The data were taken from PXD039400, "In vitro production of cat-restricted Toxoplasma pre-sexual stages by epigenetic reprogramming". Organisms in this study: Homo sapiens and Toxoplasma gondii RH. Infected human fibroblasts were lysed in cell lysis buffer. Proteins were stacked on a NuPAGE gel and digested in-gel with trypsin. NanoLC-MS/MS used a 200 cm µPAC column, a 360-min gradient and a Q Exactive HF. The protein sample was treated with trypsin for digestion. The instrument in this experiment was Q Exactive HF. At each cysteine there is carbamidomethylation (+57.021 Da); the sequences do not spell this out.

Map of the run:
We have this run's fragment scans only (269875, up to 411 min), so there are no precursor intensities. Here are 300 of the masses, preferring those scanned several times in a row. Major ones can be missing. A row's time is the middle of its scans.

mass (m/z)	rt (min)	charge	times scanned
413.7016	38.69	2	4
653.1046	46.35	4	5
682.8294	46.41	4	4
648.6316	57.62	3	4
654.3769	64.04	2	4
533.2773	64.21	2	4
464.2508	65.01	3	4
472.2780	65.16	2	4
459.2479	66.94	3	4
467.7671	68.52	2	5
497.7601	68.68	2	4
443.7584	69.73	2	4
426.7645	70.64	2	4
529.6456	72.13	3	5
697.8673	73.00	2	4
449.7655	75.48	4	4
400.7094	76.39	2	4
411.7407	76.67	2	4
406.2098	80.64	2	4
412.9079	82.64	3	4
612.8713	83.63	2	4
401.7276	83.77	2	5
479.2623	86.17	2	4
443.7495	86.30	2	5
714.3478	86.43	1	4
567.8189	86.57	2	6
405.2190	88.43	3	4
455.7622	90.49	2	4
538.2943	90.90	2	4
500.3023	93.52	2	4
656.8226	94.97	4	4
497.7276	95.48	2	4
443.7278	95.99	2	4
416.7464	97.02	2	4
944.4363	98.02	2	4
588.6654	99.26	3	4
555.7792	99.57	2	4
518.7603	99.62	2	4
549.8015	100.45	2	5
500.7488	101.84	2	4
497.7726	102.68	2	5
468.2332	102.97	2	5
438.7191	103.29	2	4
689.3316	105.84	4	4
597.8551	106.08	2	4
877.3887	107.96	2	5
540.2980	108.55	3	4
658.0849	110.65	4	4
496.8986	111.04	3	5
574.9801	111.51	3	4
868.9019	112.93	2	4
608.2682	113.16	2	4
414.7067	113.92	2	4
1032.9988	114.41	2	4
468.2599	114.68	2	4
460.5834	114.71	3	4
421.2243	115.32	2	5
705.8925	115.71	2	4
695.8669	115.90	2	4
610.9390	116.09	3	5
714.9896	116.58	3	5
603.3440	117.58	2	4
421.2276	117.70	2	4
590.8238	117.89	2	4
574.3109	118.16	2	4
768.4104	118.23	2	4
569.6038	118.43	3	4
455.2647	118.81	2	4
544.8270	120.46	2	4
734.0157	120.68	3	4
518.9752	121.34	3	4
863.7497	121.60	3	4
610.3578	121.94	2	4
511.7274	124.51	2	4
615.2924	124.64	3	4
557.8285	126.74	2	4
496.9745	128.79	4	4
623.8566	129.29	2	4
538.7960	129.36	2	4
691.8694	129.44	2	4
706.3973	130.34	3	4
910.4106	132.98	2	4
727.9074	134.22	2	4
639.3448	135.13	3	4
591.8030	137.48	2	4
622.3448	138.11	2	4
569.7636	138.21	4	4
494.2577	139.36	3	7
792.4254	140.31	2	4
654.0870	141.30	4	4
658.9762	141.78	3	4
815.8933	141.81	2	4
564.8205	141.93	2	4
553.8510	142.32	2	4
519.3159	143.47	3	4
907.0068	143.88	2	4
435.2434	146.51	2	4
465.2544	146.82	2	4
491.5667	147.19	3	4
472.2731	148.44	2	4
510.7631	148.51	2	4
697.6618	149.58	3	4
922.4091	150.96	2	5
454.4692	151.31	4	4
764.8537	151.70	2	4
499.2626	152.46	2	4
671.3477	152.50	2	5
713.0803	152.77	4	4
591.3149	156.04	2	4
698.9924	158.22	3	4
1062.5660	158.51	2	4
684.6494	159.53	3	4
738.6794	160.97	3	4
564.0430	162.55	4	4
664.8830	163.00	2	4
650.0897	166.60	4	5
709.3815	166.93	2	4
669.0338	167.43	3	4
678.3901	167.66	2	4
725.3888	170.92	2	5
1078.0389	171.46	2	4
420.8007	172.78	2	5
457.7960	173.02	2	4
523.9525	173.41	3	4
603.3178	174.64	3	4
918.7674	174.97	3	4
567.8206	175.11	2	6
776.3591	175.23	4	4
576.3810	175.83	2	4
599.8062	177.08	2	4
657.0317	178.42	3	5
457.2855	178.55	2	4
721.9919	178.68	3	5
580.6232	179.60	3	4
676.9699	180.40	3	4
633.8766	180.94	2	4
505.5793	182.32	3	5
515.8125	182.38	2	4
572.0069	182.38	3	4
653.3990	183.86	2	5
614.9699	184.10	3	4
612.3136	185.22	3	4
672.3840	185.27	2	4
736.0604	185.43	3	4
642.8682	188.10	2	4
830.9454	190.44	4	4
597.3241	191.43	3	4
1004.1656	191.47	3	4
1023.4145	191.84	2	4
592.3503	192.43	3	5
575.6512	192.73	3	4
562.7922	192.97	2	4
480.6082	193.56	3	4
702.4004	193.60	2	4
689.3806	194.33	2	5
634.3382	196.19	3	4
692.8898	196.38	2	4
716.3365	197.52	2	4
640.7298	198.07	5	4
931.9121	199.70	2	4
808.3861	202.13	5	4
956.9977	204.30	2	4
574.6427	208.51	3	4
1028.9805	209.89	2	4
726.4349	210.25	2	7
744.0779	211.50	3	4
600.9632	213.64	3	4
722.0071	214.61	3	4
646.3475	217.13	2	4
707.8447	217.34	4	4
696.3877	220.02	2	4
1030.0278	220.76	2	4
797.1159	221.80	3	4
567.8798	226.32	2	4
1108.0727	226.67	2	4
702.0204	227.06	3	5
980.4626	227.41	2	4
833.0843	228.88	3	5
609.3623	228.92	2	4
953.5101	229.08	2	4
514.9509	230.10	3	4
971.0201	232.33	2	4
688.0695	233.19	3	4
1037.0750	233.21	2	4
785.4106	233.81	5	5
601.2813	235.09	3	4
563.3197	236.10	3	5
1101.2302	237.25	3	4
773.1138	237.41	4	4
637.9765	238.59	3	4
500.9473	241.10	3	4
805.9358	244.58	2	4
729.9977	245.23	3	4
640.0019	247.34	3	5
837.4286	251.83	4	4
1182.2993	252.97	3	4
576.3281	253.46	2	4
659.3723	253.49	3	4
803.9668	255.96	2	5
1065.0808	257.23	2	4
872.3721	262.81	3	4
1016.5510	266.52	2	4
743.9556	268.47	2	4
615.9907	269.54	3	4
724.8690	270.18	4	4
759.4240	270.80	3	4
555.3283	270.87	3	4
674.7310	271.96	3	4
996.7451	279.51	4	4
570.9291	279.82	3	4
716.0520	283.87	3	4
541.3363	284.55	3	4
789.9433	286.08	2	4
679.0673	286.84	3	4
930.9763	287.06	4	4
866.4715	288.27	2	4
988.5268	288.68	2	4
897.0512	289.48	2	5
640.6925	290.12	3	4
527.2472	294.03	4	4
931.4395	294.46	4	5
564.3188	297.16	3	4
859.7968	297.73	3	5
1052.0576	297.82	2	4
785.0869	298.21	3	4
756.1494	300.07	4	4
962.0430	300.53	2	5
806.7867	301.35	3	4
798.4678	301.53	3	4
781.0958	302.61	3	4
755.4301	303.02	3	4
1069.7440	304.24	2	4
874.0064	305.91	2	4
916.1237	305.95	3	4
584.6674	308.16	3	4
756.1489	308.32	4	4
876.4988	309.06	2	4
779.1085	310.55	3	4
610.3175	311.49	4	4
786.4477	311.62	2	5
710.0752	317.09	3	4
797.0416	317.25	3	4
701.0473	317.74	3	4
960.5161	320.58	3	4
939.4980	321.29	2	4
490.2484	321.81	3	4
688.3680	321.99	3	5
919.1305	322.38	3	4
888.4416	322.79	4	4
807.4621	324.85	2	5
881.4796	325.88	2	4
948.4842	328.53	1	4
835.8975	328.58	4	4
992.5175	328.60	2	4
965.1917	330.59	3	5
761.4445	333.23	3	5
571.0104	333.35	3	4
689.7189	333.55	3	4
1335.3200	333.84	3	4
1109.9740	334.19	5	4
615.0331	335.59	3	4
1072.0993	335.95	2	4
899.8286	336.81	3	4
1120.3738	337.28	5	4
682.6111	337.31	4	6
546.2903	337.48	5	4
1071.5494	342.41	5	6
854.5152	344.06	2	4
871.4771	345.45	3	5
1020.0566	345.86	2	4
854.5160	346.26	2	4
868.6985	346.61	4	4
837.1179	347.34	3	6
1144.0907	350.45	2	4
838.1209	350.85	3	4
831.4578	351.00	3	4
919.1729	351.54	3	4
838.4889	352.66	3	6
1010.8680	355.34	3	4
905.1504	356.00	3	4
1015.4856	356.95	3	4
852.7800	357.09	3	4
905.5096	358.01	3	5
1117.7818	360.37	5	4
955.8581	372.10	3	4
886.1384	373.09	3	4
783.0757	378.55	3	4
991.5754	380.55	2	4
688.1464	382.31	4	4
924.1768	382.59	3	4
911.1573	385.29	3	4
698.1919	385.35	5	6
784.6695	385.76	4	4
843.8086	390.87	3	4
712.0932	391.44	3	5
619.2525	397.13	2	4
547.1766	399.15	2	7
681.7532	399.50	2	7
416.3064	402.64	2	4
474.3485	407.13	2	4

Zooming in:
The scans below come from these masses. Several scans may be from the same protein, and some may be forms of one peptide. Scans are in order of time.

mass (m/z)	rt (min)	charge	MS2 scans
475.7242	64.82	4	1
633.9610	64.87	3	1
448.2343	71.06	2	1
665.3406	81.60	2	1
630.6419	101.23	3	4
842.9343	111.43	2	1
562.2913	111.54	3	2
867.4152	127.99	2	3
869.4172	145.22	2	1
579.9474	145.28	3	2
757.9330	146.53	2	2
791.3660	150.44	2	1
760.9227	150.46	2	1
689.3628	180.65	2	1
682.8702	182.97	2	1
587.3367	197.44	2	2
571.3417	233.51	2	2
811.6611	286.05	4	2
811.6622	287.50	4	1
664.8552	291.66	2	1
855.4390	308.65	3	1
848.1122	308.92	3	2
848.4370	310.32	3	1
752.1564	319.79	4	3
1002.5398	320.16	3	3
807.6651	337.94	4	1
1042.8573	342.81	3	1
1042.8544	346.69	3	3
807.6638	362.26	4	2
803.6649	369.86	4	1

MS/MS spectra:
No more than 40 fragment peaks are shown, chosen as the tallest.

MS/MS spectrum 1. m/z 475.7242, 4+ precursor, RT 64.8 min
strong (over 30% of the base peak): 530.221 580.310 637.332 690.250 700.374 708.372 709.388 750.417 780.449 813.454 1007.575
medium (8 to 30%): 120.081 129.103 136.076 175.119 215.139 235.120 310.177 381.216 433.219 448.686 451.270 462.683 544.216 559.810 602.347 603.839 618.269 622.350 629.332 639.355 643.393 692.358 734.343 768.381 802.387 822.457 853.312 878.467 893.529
Likeliest peptide: YCEERDPHLAFTAYK
Chance of being right: 0.90
Alternatives: n/a
From: Clathrin heavy chain (BN1205_084360, B9PTE8, Toxoplasma gondii)
Marked peaks: 120.08: immonium F | 129.10: y1-H2O | 136.08: immonium Y | 310.18: y2 | 381.22: y3 | 544.22: b8^2 | 629.33: y5 | 700.37: y6 | 813.45: y7 | 853.31: b6

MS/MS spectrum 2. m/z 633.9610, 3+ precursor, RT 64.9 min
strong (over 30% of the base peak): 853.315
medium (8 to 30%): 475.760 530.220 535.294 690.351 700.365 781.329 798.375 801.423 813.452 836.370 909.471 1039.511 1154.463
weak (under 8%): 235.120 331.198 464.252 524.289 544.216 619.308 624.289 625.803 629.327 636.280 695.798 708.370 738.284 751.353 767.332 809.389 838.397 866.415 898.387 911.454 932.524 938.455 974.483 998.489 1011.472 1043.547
The same neutral mass as scan 1, at another charge and at about the same time. Shared peaks include that scan's b6, b8^2, y5, y6 and y7.
Likeliest peptide: YCEERDPHLAFTAYK
Chance of being right: 0.90
Alternatives: n/a
From: Clathrin heavy chain (BN1205_084360, B9PTE8, Toxoplasma gondii)
Marked peaks: 235.12: internal-PH | 464.25: y4-H2O | 475.76: y8^2 | 524.29: y9^2 | 530.22: internal-EERD | 544.22: b8^2 | 629.33: y5 | 636.28: b10^2 | 700.37: y6 | 738.28: b5 | 813.45: y7 | 853.32: b6

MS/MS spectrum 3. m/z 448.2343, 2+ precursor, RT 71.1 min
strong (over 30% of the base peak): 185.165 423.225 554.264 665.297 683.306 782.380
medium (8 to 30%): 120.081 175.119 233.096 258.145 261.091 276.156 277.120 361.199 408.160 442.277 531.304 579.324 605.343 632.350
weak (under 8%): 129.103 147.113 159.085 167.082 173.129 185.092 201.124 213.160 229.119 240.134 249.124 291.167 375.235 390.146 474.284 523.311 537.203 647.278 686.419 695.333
Likeliest peptide: LVEMFEK
Chance of being right: 0.99
Alternatives: n/a
From: Clathrin heavy chain (BN1205_084360, B9PTE8, Toxoplasma gondii)
Marked peaks: 120.08: immonium F | 129.10: y1-H2O | 147.11: y1 | 185.17: a2 | 201.12: internal-VE-CO | 213.16: b2 | 229.12: internal-VE | 233.10: internal-EM-CO | 249.12: internal-FE-CO | 258.15: y2-H2O | 261.09: internal-EM | 276.16: y2 | 277.12: internal-FE | 390.15: internal-EMF-H2O | 408.16: internal-EMF | 423.23: y3 | 537.20: internal-EMFE | 554.26: y4 | 665.30: y5-H2O | 683.31: y5 | 782.38: y6

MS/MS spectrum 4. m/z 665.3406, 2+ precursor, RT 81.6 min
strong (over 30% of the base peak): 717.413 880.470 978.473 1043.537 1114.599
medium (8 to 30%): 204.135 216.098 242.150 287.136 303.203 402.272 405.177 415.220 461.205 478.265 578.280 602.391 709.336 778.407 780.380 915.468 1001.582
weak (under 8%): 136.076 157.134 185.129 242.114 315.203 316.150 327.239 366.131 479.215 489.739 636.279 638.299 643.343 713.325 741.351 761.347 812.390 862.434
Likeliest peptide: TNAYYDSLVVGK
Chance of being right: 0.99
Alternatives: n/a
From: Clathrin heavy chain (BN1205_084360, B9PTE8, Toxoplasma gondii)
Marked peaks: 136.08: immonium Y | 204.14: y2 | 216.10: b2 | 287.14: b3 | 303.20: y3 | 316.15: internal-DSL | 366.13: internal-YDS | 402.27: y4 | 415.22: internal-DSLV | 479.22: internal-YDSL | 602.39: y6 | 717.41: y7 | 880.47: y8 | 1043.54: y9

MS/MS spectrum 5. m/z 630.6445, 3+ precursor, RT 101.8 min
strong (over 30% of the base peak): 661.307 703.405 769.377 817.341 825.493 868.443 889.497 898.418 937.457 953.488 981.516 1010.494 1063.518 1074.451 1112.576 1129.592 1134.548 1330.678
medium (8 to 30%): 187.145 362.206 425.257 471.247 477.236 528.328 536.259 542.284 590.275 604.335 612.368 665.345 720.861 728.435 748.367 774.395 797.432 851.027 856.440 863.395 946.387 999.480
Likeliest peptide: RAWGACDEQLVELTNK
Chance of being right: 0.99
Alternatives: n/a
From: Clathrin heavy chain (BN1205_084360, B9PTE8, Toxoplasma gondii)
Marked peaks: 362.21: y3 | 471.25: b4 | 542.28: b5 | 604.34: y5 | 703.41: y6 | 817.34: b7 | 863.40: b15-H2O^2 | 946.39: b8 | 1074.45: b9

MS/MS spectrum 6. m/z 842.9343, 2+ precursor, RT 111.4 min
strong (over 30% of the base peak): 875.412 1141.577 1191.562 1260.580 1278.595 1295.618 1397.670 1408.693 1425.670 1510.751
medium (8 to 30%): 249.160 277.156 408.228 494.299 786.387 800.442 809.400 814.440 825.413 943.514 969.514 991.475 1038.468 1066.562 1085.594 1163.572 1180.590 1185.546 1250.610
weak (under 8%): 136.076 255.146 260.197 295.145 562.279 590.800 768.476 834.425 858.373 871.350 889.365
Likeliest peptide: IYIDTNRDAESFLK
Chance of being right: 0.99
Alternatives: n/a
From: Clathrin heavy chain (BN1205_084360, B9PTE8, Toxoplasma gondii)
Marked peaks: 136.08: immonium Y | 249.16: a2 | 260.20: y2 | 277.16: b2 | 494.30: y4 | 590.80: y10^2 | 786.39: y13^2 | 809.40: y7 | 834.43: parent-NH3^2 | 991.48: b8 | 1163.57: y10-NH3 | 1180.59: y10 | 1191.56: b10 | 1260.58: b11-H2O | 1278.60: b11 | 1295.62: y11 | 1397.67: a12 | 1408.69: y12 | 1425.67: b12

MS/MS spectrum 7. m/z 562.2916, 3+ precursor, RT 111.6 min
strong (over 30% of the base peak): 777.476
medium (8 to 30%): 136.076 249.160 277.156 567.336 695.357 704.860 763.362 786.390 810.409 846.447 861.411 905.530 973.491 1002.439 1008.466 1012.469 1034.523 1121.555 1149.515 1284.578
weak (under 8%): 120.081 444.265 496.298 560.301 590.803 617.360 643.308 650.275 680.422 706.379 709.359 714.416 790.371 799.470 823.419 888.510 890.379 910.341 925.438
Same neutral mass as scan 6, in a different charge state and at about the same time. Recurring here: that scan's b2, y10^2 and y13^2.
Likeliest peptide: IYIDTNRDAESFLK
Chance of being right: 0.60
Alternatives: n/a
From: Clathrin heavy chain (BN1205_084360, B9PTE8, Toxoplasma gondii), if the peptide is right
Marked peaks: 120.08: immonium F | 136.08: immonium Y | 249.16: a2 | 277.16: b2 | 590.80: y10^2 | 704.86: y12^2 | 786.39: y13^2 | 973.49: b8-H2O

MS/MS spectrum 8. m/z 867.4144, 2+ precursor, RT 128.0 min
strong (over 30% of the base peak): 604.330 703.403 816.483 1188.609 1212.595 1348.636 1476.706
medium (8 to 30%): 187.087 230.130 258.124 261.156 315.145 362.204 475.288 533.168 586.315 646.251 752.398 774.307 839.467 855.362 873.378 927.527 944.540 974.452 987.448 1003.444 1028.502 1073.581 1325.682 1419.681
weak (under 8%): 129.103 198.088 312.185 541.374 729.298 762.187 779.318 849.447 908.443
Relative to scan 5, this peptide measures about 156.10 Da lighter. Shared peaks include that scan's y3, y5 and y6. Moved by the same mass: scan 5's b4 to 315.15 (b3 here).
Likeliest peptide: AWGACDEQLVELTNK
Chance of being right: 0.99
Alternatives: n/a
From: Clathrin heavy chain (BN1205_084360, B9PTE8, Toxoplasma gondii)
Marked peaks: 129.10: y1-H2O | 230.13: a2 | 258.12: b2 | 261.16: y2 | 315.15: b3 | 362.20: y3 | 475.29: y4 | 533.17: internal-CDEQ | 586.32: y5-H2O | 604.33: y5 | 703.40: y6 | 816.48: y7 | 944.54: y8 | 1073.58: y9 | 1188.61: y10 | 1348.64: y11 | 1419.68: y12 | 1476.71: y13

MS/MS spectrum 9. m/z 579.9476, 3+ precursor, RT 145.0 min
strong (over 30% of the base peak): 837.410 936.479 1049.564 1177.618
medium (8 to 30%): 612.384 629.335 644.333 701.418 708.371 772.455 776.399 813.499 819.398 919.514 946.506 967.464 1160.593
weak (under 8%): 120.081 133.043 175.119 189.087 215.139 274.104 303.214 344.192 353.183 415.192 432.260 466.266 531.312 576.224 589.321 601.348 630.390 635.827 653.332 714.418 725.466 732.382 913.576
Likeliest peptide: GGCSAQQLVEEFEKR
Chance of being right: 0.99
Alternatives: n/a
From: Clathrin heavy chain (BN1205_084360, B9PTE8, Toxoplasma gondii)
Marked peaks: 120.08: immonium F | 133.04: immonium C(cam) | 175.12: y1 | 303.21: y2 | 415.19: internal-SAQQ | 432.26: y3 | 589.32: y9^2 | 644.33: y10-H2O^2 | 653.33: y10^2 | 708.37: y5 | 732.38: y12^2 | 819.40: y6-H2O | 837.41: y6 | 936.48: y7 | 1049.56: y8 | 1160.59: y9-NH3 | 1177.62: y9

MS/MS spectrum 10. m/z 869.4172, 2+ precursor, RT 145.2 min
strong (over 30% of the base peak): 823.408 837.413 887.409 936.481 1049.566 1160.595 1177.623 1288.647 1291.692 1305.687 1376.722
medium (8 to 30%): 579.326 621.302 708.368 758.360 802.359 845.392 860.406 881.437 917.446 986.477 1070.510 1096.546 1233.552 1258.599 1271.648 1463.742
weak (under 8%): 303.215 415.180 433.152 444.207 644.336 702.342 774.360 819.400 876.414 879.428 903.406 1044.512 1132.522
Same neutral mass as scan 9, in a different charge state and at about the same time. Recurring here: scan 9's y2, y5, y6, y7, y8 and y9.
Likeliest peptide: GGCSAQQLVEEFEKR
Chance of being right: 0.99
Alternatives: n/a
From: Clathrin heavy chain (BN1205_084360, B9PTE8, Toxoplasma gondii)
Marked peaks: 303.22: y2 | 433.15: b5 | 579.33: y4 | 644.34: y10-H2O^2 | 708.37: y5 | 774.36: a8 | 802.36: b8 | 819.40: y6-H2O | 837.41: y6 | 860.41: parent-H2O^2 | 936.48: y7 | 1049.57: y8 | 1160.60: y9-NH3 | 1177.62: y9 | 1288.65: y10-NH3 | 1305.69: y10 | 1376.72: y11 | 1463.74: y12

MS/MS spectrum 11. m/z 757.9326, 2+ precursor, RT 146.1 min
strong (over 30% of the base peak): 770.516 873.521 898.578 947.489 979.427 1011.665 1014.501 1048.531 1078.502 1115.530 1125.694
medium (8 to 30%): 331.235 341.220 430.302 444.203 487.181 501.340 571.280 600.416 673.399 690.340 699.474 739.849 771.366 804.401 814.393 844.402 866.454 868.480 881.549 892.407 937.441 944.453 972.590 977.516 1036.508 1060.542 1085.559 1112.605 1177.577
Likeliest peptide: SSSQNLQAVVAVAIK
Chance of being right: 0.99
Alternatives: n/a
From: Clathrin heavy chain (BN1205_084360, B9PTE8, Toxoplasma gondii)
Marked peaks: 331.24: y3 | 341.22: internal-AVVA | 430.30: y4 | 487.18: b5-NH3 | 501.34: y5 | 600.42: y6 | 699.47: y7 | 770.52: y8 | 881.55: y9-NH3 | 898.58: y9 | 1011.67: y10 | 1014.50: b10 | 1085.56: b11 | 1125.69: y11

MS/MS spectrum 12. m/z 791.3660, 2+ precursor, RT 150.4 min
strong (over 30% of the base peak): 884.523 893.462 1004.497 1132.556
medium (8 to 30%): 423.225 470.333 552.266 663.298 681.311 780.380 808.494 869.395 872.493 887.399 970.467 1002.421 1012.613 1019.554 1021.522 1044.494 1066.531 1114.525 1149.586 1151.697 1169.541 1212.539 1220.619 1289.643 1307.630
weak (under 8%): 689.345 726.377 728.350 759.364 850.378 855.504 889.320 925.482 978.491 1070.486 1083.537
Against scan 10, the neutral mass is about 156.10 Da lighter. Shifted by that mass: scan 10's y4 to 423.23 (y3 here), y5 to 552.27 (y4 here), y6 to 681.31 (y5 here), y7 to 780.38 (y6 here), y8 to 893.46 (y7 here).
Likeliest peptide: GGCSAQQLVEEFEK
Chance of being right: 0.99
Alternatives: n/a
From: Clathrin heavy chain (BN1205_084360, B9PTE8, Toxoplasma gondii)
Marked peaks: 423.23: y3 | 552.27: y4 | 663.30: y5-H2O | 681.31: y5 | 780.38: y6 | 893.46: y7 | 1004.50: y8-NH3 | 1021.52: y8 | 1132.56: y9-NH3 | 1149.59: y9 | 1220.62: y10 | 1289.64: y11-H2O

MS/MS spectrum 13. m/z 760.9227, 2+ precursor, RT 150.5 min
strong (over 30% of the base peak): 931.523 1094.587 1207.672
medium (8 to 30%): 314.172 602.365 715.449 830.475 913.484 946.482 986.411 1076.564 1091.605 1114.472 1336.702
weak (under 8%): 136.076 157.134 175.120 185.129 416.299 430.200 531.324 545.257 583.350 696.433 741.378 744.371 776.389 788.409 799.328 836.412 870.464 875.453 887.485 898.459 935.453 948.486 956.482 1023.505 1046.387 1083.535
Likeliest peptide: ALELYTDIADIKR
Chance of being right: 0.99
Alternatives: n/a
From: Clathrin heavy chain (BN1205_084360, B9PTE8, Toxoplasma gondii)
Marked peaks: 136.08: immonium Y | 157.13: a2 | 175.12: y1 | 185.13: b2 | 314.17: b3 | 416.30: y3 | 531.32: y4 | 602.37: y5 | 715.45: y6 | 830.48: y7 | 931.52: y8 | 1094.59: y9 | 1207.67: y10 | 1336.70: y11

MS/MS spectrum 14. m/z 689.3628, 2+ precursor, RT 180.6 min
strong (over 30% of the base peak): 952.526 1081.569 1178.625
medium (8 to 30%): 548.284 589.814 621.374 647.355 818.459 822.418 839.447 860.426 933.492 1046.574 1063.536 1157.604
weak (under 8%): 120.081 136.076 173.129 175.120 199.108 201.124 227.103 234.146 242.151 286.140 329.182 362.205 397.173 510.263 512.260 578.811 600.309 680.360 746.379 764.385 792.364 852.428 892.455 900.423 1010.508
Likeliest peptide: QAPELW(diox)AYVLR
Chance of being right: 0.90
Alternatives: n/a
From: Clathrin heavy chain (BN1205_084360, B9PTE8, Toxoplasma gondii)
Marked peaks: 136.08: immonium Y | 175.12: y1 | 199.11: internal-PE-CO | 227.10: internal-PE | 589.81: y9^2 | 621.37: y5 | 680.36: parent-H2O^2 | 792.36: internal-PELW(diox)AY | 822.42: y6-NH3 | 839.45: y6 | 952.53: y7 | 1081.57: y8 | 1178.63: y9

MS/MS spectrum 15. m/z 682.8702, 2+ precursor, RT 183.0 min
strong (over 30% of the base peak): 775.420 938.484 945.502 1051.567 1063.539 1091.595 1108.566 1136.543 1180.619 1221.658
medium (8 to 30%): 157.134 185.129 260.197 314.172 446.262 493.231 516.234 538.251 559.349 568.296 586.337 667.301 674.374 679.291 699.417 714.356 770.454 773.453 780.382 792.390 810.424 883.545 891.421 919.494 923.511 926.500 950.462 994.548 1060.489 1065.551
Against scan 13, the neutral mass is about 156.11 Da lighter. The peaks in common include that scan's b2 and b3. Moved by the same mass: that scan's y3 to 260.20 (y2 here), y5 to 446.26 (y4 here), y6 to 559.35 (y5 here), y7 to 674.37 (y6 here), y8 to 775.42 (y7 here).
Likeliest peptide: ALELYTDIADIK
Chance of being right: 0.99
Alternatives: n/a
From: Clathrin heavy chain (BN1205_084360, B9PTE8, Toxoplasma gondii)
Marked peaks: 157.13: a2 | 185.13: b2 | 260.20: y2 | 314.17: b3 | 446.26: y4 | 493.23: internal-LYTD | 559.35: y5 | 674.37: y6 | 775.42: y7 | 938.48: y8 | 1051.57: y9 | 1180.62: y10

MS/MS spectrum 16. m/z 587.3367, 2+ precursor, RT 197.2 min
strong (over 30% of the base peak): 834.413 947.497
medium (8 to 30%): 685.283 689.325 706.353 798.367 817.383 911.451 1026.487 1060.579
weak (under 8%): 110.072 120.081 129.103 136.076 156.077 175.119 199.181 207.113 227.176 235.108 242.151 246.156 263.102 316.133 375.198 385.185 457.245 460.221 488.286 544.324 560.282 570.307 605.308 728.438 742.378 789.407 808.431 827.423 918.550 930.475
Likeliest peptide: LLLQW(diox)LEAR
Chance of being right: 0.90
Alternatives: n/a
From: Clathrin heavy chain (BN1205_084360, B9PTE8, Toxoplasma gondii)
Marked peaks: 175.12: y1 | 199.18: a2 | 227.18: b2 | 242.15: internal-LQ | 246.16: y2 | 375.20: y3 | 460.22: internal-LQW(diox) | 488.29: y4 | 689.33: y5-NH3 | 706.35: y5 | 817.38: y6-NH3 | 834.41: y6 | 930.48: y7-NH3 | 947.50: y7 | 1060.58: y8

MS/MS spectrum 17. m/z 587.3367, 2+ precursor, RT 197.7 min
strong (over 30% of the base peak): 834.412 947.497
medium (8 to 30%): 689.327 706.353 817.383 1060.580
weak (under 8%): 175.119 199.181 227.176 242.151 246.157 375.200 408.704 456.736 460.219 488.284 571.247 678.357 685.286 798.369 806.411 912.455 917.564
The same precursor as scan 16. The peaks in common include scan 16's y1, y2, y3, y4, y5, y6, y7 and y8.
Likeliest peptide: LLLQW(diox)LEAR
Chance of being right: 0.90
Alternatives: n/a
From: Clathrin heavy chain (BN1205_084360, B9PTE8, Toxoplasma gondii)
Marked peaks: 175.12: y1 | 199.18: a2 | 227.18: b2 | 242.15: internal-LQ | 246.16: y2 | 375.20: y3 | 408.70: y6-H2O^2 | 460.22: internal-LQW(diox) | 488.28: y4 | 689.33: y5-NH3 | 706.35: y5 | 817.38: y6-NH3 | 834.41: y6 | 947.50: y7 | 1060.58: y8

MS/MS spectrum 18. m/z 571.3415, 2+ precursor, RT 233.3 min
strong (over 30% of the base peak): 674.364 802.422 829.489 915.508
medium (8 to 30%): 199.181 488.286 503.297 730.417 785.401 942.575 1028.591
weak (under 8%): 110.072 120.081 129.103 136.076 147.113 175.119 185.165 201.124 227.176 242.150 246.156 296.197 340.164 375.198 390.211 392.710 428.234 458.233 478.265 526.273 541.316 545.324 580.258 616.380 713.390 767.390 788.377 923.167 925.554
Compared with scan 16, this peptide measures about 31.99 Da lighter. The peaks in common include that scan's b2, y1, y2, y3 and y4. Shifted by that mass: scan 16's y5 to 674.36, y6 to 802.42, y7 to 915.51, y8 to 1028.59.
Likeliest peptide: LLLQWLEAR
Chance of being right: 0.99
Alternatives: n/a
From: Clathrin heavy chain (BN1205_084360, B9PTE8, Toxoplasma gondii)
Marked peaks: 175.12: y1 | 199.18: a2 | 227.18: b2 | 242.15: internal-LQ | 246.16: y2 | 375.20: y3 | 392.71: y6-H2O^2 | 428.23: internal-LQW | 488.29: y4 | 541.32: internal-LLQW | 674.36: y5 | 785.40: y6-NH3 | 802.42: y6 | 915.51: y7 | 1028.59: y8

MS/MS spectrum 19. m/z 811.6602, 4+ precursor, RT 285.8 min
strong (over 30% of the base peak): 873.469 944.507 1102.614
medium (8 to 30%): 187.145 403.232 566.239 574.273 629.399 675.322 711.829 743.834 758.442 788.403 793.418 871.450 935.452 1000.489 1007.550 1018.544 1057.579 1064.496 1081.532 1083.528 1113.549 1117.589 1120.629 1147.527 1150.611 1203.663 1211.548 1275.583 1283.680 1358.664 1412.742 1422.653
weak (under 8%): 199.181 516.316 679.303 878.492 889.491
Likeliest peptide: LLEVNLLHSPQVAETIFQM(ox)EM(ox)LTHFDR
Chance of being right: 0.60
Alternatives: n/a
From: Clathrin heavy chain (BN1205_084360, B9PTE8, Toxoplasma gondii), if the peptide is right
Marked peaks: 199.18: a2 | 574.27: y4 | 675.32: y5 | 711.83: y11-CH4SO^2 | 743.83: y11^2 | 788.40: y6 | 871.45: y7-CH4SO | 935.45: y7 | 944.51: b17-NH3^2 | 1000.49: y16^2 | 1064.50: y8 | 1147.53: y19-H2O^2 | 1211.55: y9 | 1275.58: y10-CH4SO | 1422.65: y11-CH4SO

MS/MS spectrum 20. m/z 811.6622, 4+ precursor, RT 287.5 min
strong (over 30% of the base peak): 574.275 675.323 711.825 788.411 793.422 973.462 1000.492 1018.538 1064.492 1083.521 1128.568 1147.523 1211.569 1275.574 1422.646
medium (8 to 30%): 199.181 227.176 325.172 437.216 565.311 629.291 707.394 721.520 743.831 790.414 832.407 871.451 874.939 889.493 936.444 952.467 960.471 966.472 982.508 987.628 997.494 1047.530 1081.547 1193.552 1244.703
Likeliest peptide: LLEVNLLHSPQVAETIFQM(ox)EM(ox)LTHFDR
Chance of being right: 0.90
Alternatives: n/a
From: Clathrin heavy chain (BN1205_084360, B9PTE8, Toxoplasma gondii)
Marked peaks: 199.18: a2 | 227.18: b2 | 437.22: y3 | 574.28: y4 | 675.32: y5 | 711.83: y11-CH4SO^2 | 743.83: y11^2 | 788.41: y6 | 871.45: y7-CH4SO | 1000.49: y8-CH4SO | 1064.49: y8 | 1147.52: y9-CH4SO | 1244.70: b11 | 1275.57: y10-CH4SO | 1422.65: y11-CH4SO

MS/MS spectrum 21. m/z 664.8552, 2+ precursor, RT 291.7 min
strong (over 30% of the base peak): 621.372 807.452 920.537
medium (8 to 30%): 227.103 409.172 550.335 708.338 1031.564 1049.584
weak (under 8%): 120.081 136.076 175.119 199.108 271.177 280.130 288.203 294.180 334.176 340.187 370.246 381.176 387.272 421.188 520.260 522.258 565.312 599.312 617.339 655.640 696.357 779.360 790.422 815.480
Likeliest peptide: (pyro)-QAPELWAYVLR
Chance of being right: 0.99
Alternatives: n/a
From: Clathrin heavy chain (BN1205_084360, B9PTE8, Toxoplasma gondii)
Marked peaks: 136.08: immonium Y | 175.12: y1 | 199.11: internal-PE-CO | 227.10: internal-PE | 271.18: y2-NH3 | 280.13: b3 | 288.20: y2 | 334.18: internal-AYV | 340.19: internal-PEL | 370.25: y3-NH3 | 381.18: a4 | 387.27: y3 | 409.17: b4 | 421.19: internal-WAY | 520.26: internal-WAYV | 522.26: b5 | 550.34: y4 | 565.31: y9-NH3^2 | 621.37: y5 | 708.34: b6 | 790.42: y6-NH3 | 807.45: y6 | 920.54: y7 | 1031.56: y8-H2O | 1049.58: y8

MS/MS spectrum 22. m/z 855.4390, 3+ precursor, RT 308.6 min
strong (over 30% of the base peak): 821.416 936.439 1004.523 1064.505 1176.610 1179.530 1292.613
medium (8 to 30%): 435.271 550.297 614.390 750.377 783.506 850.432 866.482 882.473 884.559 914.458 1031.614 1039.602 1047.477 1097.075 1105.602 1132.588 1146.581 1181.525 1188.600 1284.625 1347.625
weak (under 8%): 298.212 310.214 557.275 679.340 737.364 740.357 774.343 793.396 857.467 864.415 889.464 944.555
Likeliest peptide: unassigned

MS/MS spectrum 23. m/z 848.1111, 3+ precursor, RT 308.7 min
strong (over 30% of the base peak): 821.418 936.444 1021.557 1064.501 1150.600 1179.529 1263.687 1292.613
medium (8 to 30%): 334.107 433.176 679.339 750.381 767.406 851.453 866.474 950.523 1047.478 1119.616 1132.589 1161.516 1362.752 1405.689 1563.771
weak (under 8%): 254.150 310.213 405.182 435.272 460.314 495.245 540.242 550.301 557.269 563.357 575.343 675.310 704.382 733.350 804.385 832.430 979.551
Likeliest peptide: VNSANAPLVIGTLIDQDAAEDFIR
Chance of being right: 0.99
Alternatives: n/a
From: Clathrin heavy chain (BN1205_084360, B9PTE8, Toxoplasma gondii)
Marked peaks: 310.21: internal-PLV | 435.27: y3 | 540.24: b6-NH3 | 550.30: y4 | 557.27: b6 | 679.34: y5 | 733.35: y6-NH3 | 750.38: y6 | 767.41: b8 | 804.39: y7-NH3 | 821.42: y7 | 866.47: b9 | 936.44: y8 | 979.55: b10 | 1047.48: y9-NH3 | 1064.50: y9 | 1119.62: b12-H2O | 1161.52: y10-H2O | 1179.53: y10 | 1292.61: y11 | 1405.69: y12 | 1563.77: y14

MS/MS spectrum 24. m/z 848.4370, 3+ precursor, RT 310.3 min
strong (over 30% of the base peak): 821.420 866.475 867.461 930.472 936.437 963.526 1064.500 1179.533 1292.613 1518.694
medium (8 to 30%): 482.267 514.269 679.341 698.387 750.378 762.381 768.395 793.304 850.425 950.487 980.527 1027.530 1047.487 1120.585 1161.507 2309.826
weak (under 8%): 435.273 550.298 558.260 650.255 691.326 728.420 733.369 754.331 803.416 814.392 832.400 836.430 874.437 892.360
Relative to scan 23, this peptide measures about 0.98 Da heavier. The peaks in common include that scan's y4, y5, y6, y7, y8, y9, y10 and y11. Shifted by that mass: that scan's b6 to 558.26, b8 to 768.40, b9 to 867.46, b10 to 980.53.
Likeliest peptide: VN(deam)SANAPLVIGTLIDQDAAEDFIR
Chance of being right: 0.50
Alternatives: VNSAN(deam)APLVIGTLIDQDAAEDFIR [0.40]
Too few site-determining ions to place the modification firmly.
From: Clathrin heavy chain (BN1205_084360, B9PTE8, Toxoplasma gondii)
Marked peaks for the leading candidate: 435.27: y3 | 550.30: y4 | 558.26: b6 | 679.34: y5 | 750.38: y6 | 768.40: b8 | 803.42: y7-H2O | 821.42: y7 | 850.43: b9-NH3 | 867.46: b9 | 936.44: y8 | 963.53: b10-NH3 | 980.53: b10 | 1047.49: y9-NH3 | 1064.50: y9 | 1120.59: b12-H2O | 1161.51: y10-H2O | 1179.53: y10 | 1292.61: y11

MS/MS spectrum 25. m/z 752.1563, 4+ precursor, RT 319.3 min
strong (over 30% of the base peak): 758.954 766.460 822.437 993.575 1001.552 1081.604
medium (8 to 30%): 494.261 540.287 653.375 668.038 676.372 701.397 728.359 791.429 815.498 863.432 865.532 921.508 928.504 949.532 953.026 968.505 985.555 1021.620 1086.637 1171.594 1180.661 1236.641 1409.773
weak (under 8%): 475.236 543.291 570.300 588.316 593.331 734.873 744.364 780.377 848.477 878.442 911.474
Likeliest peptide: FAQQLLSSEPPLADVTQVSEVLLQQHK
Chance of being right: 0.90
Alternatives: n/a
From: Clathrin heavy chain (BN1205_084360, B9PTE8, Toxoplasma gondii)
Marked peaks: 475.24: b4 | 494.26: internal-PPLAD | 540.29: y4 | 570.30: b5-H2O | 588.32: b5 | 593.33: internal-PPLADV | 653.38: y5 | 668.04: y18^3 | 701.40: b6 | 766.46: y6 | 865.53: y7 | 953.03: y17^2 | 1001.55: y18^2 | 1081.60: y9 | 1180.66: y10 | 1409.77: y12

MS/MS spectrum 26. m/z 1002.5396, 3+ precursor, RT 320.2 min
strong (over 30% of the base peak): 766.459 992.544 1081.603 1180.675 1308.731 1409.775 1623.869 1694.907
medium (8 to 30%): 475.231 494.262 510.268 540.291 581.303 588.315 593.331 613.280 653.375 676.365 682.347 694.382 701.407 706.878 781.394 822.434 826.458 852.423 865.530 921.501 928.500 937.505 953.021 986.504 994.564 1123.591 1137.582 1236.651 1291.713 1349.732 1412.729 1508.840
The same neutral mass as scan 25, in a different charge state. Recurring here: that scan's y4, y5, y6, y7, y9, y10, y12 and y17^2.
Likeliest peptide: FAQQLLSSEPPLADVTQVSEVLLQQHK
Chance of being right: 0.99
Alternatives: n/a
From: Clathrin heavy chain (BN1205_084360, B9PTE8, Toxoplasma gondii)
Marked peaks: 475.23: b4 | 494.26: internal-PPLAD | 540.29: y4 | 588.32: b5 | 593.33: internal-PPLADV | 653.38: y5 | 701.41: b6 | 766.46: y6 | 865.53: y7 | 953.02: y17^2 | 986.50: b9-H2O | 992.54: y18-H2O^2 | 994.56: y8 | 1081.60: y9 | 1180.68: y10 | 1291.71: y11-NH3 | 1308.73: y11 | 1409.78: y12 | 1508.84: y13 | 1623.87: y14 | 1694.91: y15

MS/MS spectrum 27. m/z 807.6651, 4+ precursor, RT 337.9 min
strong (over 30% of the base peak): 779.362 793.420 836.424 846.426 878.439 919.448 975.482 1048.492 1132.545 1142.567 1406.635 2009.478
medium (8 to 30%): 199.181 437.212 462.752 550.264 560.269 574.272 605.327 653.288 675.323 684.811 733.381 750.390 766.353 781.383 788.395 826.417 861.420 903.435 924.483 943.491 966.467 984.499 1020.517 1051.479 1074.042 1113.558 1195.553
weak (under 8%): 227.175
Compared with scan 20, the neutral mass is about 15.99 Da lighter. Recurring here: that scan's b2, y3, y4, y5 and y6. Shifted by that mass: scan 20's y8 to 1048.49.
Likeliest peptide: LLEVNLLHSPQVAETIFQM(ox)EMLTHFDR
Chance of being right: 0.90
Alternatives: n/a
From: Clathrin heavy chain (BN1205_084360, B9PTE8, Toxoplasma gondii)
Marked peaks: 199.18: a2 | 227.18: b2 | 437.21: y3 | 574.27: y4 | 653.29: y10-H2O^2 | 675.32: y5 | 788.40: y6 | 919.45: y7 | 1048.49: y8

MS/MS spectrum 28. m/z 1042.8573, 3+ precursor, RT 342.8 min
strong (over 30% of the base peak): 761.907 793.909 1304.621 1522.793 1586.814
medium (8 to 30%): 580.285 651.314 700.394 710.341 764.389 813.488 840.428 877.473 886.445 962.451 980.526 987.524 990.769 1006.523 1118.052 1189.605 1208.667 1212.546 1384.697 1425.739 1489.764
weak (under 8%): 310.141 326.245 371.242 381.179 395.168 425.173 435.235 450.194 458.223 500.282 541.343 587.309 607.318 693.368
Likeliest peptide: ISQEFTQQFFGNLPPDASLEILTDM(ox)LR
Chance of being right: 0.90
Alternatives: n/a
From: Clathrin heavy chain (BN1205_084360, B9PTE8, Toxoplasma gondii)
Marked peaks: 310.14: internal-PPD | 371.24: y3-CH4SO | 381.18: internal-PPDA | 435.24: y3 | 458.22: b4 | 587.31: y5-CH4SO | 651.31: y5 | 700.39: y6-CH4SO | 761.91: y14-CH4SO^2 | 764.39: y6 | 793.91: y14^2 | 877.47: y7 | 962.45: b8 | 1006.52: y8 | 1189.61: y10-NH3 | 1489.76: y13 | 1586.81: y14

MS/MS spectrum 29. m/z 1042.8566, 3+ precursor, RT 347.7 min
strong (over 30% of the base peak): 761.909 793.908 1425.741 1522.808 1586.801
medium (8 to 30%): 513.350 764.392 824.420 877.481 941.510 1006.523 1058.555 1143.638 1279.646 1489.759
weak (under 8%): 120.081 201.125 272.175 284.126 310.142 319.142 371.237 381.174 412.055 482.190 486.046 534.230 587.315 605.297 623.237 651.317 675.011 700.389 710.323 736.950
The same precursor as scan 28, but 5 min later. Recurring here: scan 28's y5, y6, y7, y8, y13, y14 and y14^2.
Likeliest peptide: ISQEFTQQFFGNLPPDASLEILTDM(ox)LR
Chance of being right: 0.90
Alternatives: n/a
From: Clathrin heavy chain (BN1205_084360, B9PTE8, Toxoplasma gondii)
Marked peaks: 120.08: immonium F | 201.13: b2 | 284.13: internal-PDA | 310.14: internal-PPD | 319.14: internal-FGN | 381.17: internal-PPDA | 587.32: y5-CH4SO | 605.30: b5 | 651.32: y5 | 761.91: y14-CH4SO^2 | 764.39: y6 | 793.91: y14^2 | 877.48: y7 | 1006.52: y8 | 1489.76: y13 | 1522.81: y14-CH4SO | 1586.80: y14

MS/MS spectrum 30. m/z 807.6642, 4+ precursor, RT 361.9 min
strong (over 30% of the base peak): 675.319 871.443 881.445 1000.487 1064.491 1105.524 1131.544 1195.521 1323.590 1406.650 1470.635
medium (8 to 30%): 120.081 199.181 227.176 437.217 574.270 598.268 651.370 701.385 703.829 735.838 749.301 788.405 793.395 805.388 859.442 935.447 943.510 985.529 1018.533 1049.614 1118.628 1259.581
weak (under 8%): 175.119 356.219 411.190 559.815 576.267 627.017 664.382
The same precursor as scan 27, but 24 min later. A modification may sit on another residue here, which would move the fragments between the two sites. Recurring here: scan 27's b2, y3, y4, y5 and y6.
Likeliest peptide: LLEVNLLHSPQVAETIFQMEM(ox)LTHFDR
Chance of being right: 0.90
Alternatives: n/a
From: Clathrin heavy chain (BN1205_084360, B9PTE8, Toxoplasma gondii)
Marked peaks: 120.08: immonium F | 175.12: y1 | 199.18: a2 | 227.18: b2 | 356.22: b3 | 437.22: y3 | 574.27: y4 | 598.27: y9^2 | 675.32: y5 | 703.83: y11-CH4SO^2 | 735.84: y11^2 | 788.41: y6 | 871.44: y7-CH4SO | 935.45: y7 | 1000.49: y8-CH4SO | 1064.49: y8 | 1195.52: y9 | 1259.58: y10-CH4SO | 1323.59: y10 | 1406.65: y11-CH4SO | 1470.64: y11

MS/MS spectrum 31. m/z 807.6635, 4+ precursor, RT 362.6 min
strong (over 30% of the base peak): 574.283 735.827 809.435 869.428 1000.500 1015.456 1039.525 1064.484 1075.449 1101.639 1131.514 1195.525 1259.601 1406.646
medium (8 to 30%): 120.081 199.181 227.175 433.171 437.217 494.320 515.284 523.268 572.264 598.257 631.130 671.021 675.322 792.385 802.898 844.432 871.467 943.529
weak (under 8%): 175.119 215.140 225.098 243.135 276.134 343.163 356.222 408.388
The same precursor as scan 30. Shared peaks include scan 30's y1, y3, y4, y5, y8, y9, y9^2 and y11^2.
Likeliest peptide: LLEVNLLHSPQVAETIFQMEM(ox)LTHFDR
Chance of being right: 0.85
Alternatives: n/a
From: Clathrin heavy chain (BN1205_084360, B9PTE8, Toxoplasma gondii)
Marked peaks: 120.08: immonium F | 175.12: y1 | 199.18: a2 | 227.18: b2 | 343.16: internal-EVN | 356.22: b3 | 437.22: y3 | 574.28: y4 | 598.26: y9^2 | 675.32: y5 | 735.83: y11^2 | 792.39: y12^2 | 1064.48: y8 | 1195.53: y9 | 1406.65: y11-CH4SO

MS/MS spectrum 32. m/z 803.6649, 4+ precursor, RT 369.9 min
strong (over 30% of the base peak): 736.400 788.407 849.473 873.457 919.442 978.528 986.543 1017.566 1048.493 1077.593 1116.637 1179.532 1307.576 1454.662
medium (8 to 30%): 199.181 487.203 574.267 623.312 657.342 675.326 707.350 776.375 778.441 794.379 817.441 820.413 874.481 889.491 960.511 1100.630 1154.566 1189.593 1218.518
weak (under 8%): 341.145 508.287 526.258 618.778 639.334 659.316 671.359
Against scan 31, this peptide measures about 15.99 Da lighter. Recurring here: that scan's y5. Moved by the same mass: scan 31's y8 to 1048.49, y9 to 1179.53.
Likeliest peptide: LLEVNLLHSPQVAETIFQMEMLTHFDR
Chance of being right: 0.90
Alternatives: n/a
From: Clathrin heavy chain (BN1205_084360, B9PTE8, Toxoplasma gondii)
Marked peaks: 199.18: a2 | 574.27: y4 | 675.33: y5 | 788.41: y6 | 919.44: y7 | 1048.49: y8 | 1116.64: b10 | 1179.53: y9 | 1307.58: y10 | 1454.66: y11

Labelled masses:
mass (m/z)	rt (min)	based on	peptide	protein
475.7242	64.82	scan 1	YCEERDPHLAFTAYK	Clathrin heavy chain (B9PTE8)
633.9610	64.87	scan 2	YCEERDPHLAFTAYK	Clathrin heavy chain (B9PTE8)
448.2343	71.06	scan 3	LVEMFEK	Clathrin heavy chain (B9PTE8)
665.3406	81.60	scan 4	TNAYYDSLVVGK	Clathrin heavy chain (B9PTE8)
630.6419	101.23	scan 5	RAWGACDEQLVELTNK	Clathrin heavy chain (B9PTE8)
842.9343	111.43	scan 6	IYIDTNRDAESFLK	Clathrin heavy chain (B9PTE8)
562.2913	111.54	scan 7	IYIDTNRDAESFLK (uncertain)	Clathrin heavy chain (B9PTE8), if the peptide is right
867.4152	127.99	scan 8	AWGACDEQLVELTNK	Clathrin heavy chain (B9PTE8)
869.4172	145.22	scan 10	GGCSAQQLVEEFEKR	Clathrin heavy chain (B9PTE8)
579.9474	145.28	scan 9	GGCSAQQLVEEFEKR	Clathrin heavy chain (B9PTE8)
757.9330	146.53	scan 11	SSSQNLQAVVAVAIK	Clathrin heavy chain (B9PTE8)
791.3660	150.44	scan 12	GGCSAQQLVEEFEK	Clathrin heavy chain (B9PTE8)
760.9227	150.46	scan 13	ALELYTDIADIKR	Clathrin heavy chain (B9PTE8)
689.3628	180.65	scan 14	QAPELW(diox)AYVLR	Clathrin heavy chain (B9PTE8)
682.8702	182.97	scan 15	ALELYTDIADIK	Clathrin heavy chain (B9PTE8)
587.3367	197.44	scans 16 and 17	LLLQW(diox)LEAR	Clathrin heavy chain (B9PTE8)
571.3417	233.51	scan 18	LLLQWLEAR	Clathrin heavy chain (B9PTE8)
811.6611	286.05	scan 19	LLEVNLLHSPQVAETIFQM(ox)EM(ox)LTHFDR (uncertain)	Clathrin heavy chain (B9PTE8), if the peptide is right
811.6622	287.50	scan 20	LLEVNLLHSPQVAETIFQM(ox)EM(ox)LTHFDR	Clathrin heavy chain (B9PTE8)
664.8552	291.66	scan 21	(pyro)-QAPELWAYVLR	Clathrin heavy chain (B9PTE8)
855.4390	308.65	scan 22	no label	-
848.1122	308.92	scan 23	VNSANAPLVIGTLIDQDAAEDFIR	Clathrin heavy chain (B9PTE8)
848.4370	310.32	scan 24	VN(deam)SANAPLVIGTLIDQDAAEDFIR (site uncertain)	Clathrin heavy chain (B9PTE8)
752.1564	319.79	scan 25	FAQQLLSSEPPLADVTQVSEVLLQQHK	Clathrin heavy chain (B9PTE8)
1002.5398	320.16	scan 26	FAQQLLSSEPPLADVTQVSEVLLQQHK	Clathrin heavy chain (B9PTE8)
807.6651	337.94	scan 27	LLEVNLLHSPQVAETIFQM(ox)EMLTHFDR	Clathrin heavy chain (B9PTE8)
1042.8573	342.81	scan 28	ISQEFTQQFFGNLPPDASLEILTDM(ox)LR	Clathrin heavy chain (B9PTE8)
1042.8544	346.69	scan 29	ISQEFTQQFFGNLPPDASLEILTDM(ox)LR	Clathrin heavy chain (B9PTE8)
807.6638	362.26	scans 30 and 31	LLEVNLLHSPQVAETIFQMEM(ox)LTHFDR	Clathrin heavy chain (B9PTE8)
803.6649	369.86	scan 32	LLEVNLLHSPQVAETIFQMEMLTHFDR	Clathrin heavy chain (B9PTE8)

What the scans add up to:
- Scans 1, 2, 3, 4, 5, 6, 8, 9, 10, 11, 12, 13, 14, 15, 16, 17, 18, 20, 21, 23, 24, 25, 26, 27, 28, 29, 30, 31 and 32: 17 peptides of Clathrin heavy chain (BN1205_084360, B9PTE8, Toxoplasma gondii). These scans cover residues 562-588, 614-640, 656-668, 677-718, 728-734, 837-860, 868-882, 887-895, 912-968 and 983-993 of its 1731 residues. Scans 7 and 19 may belong here too.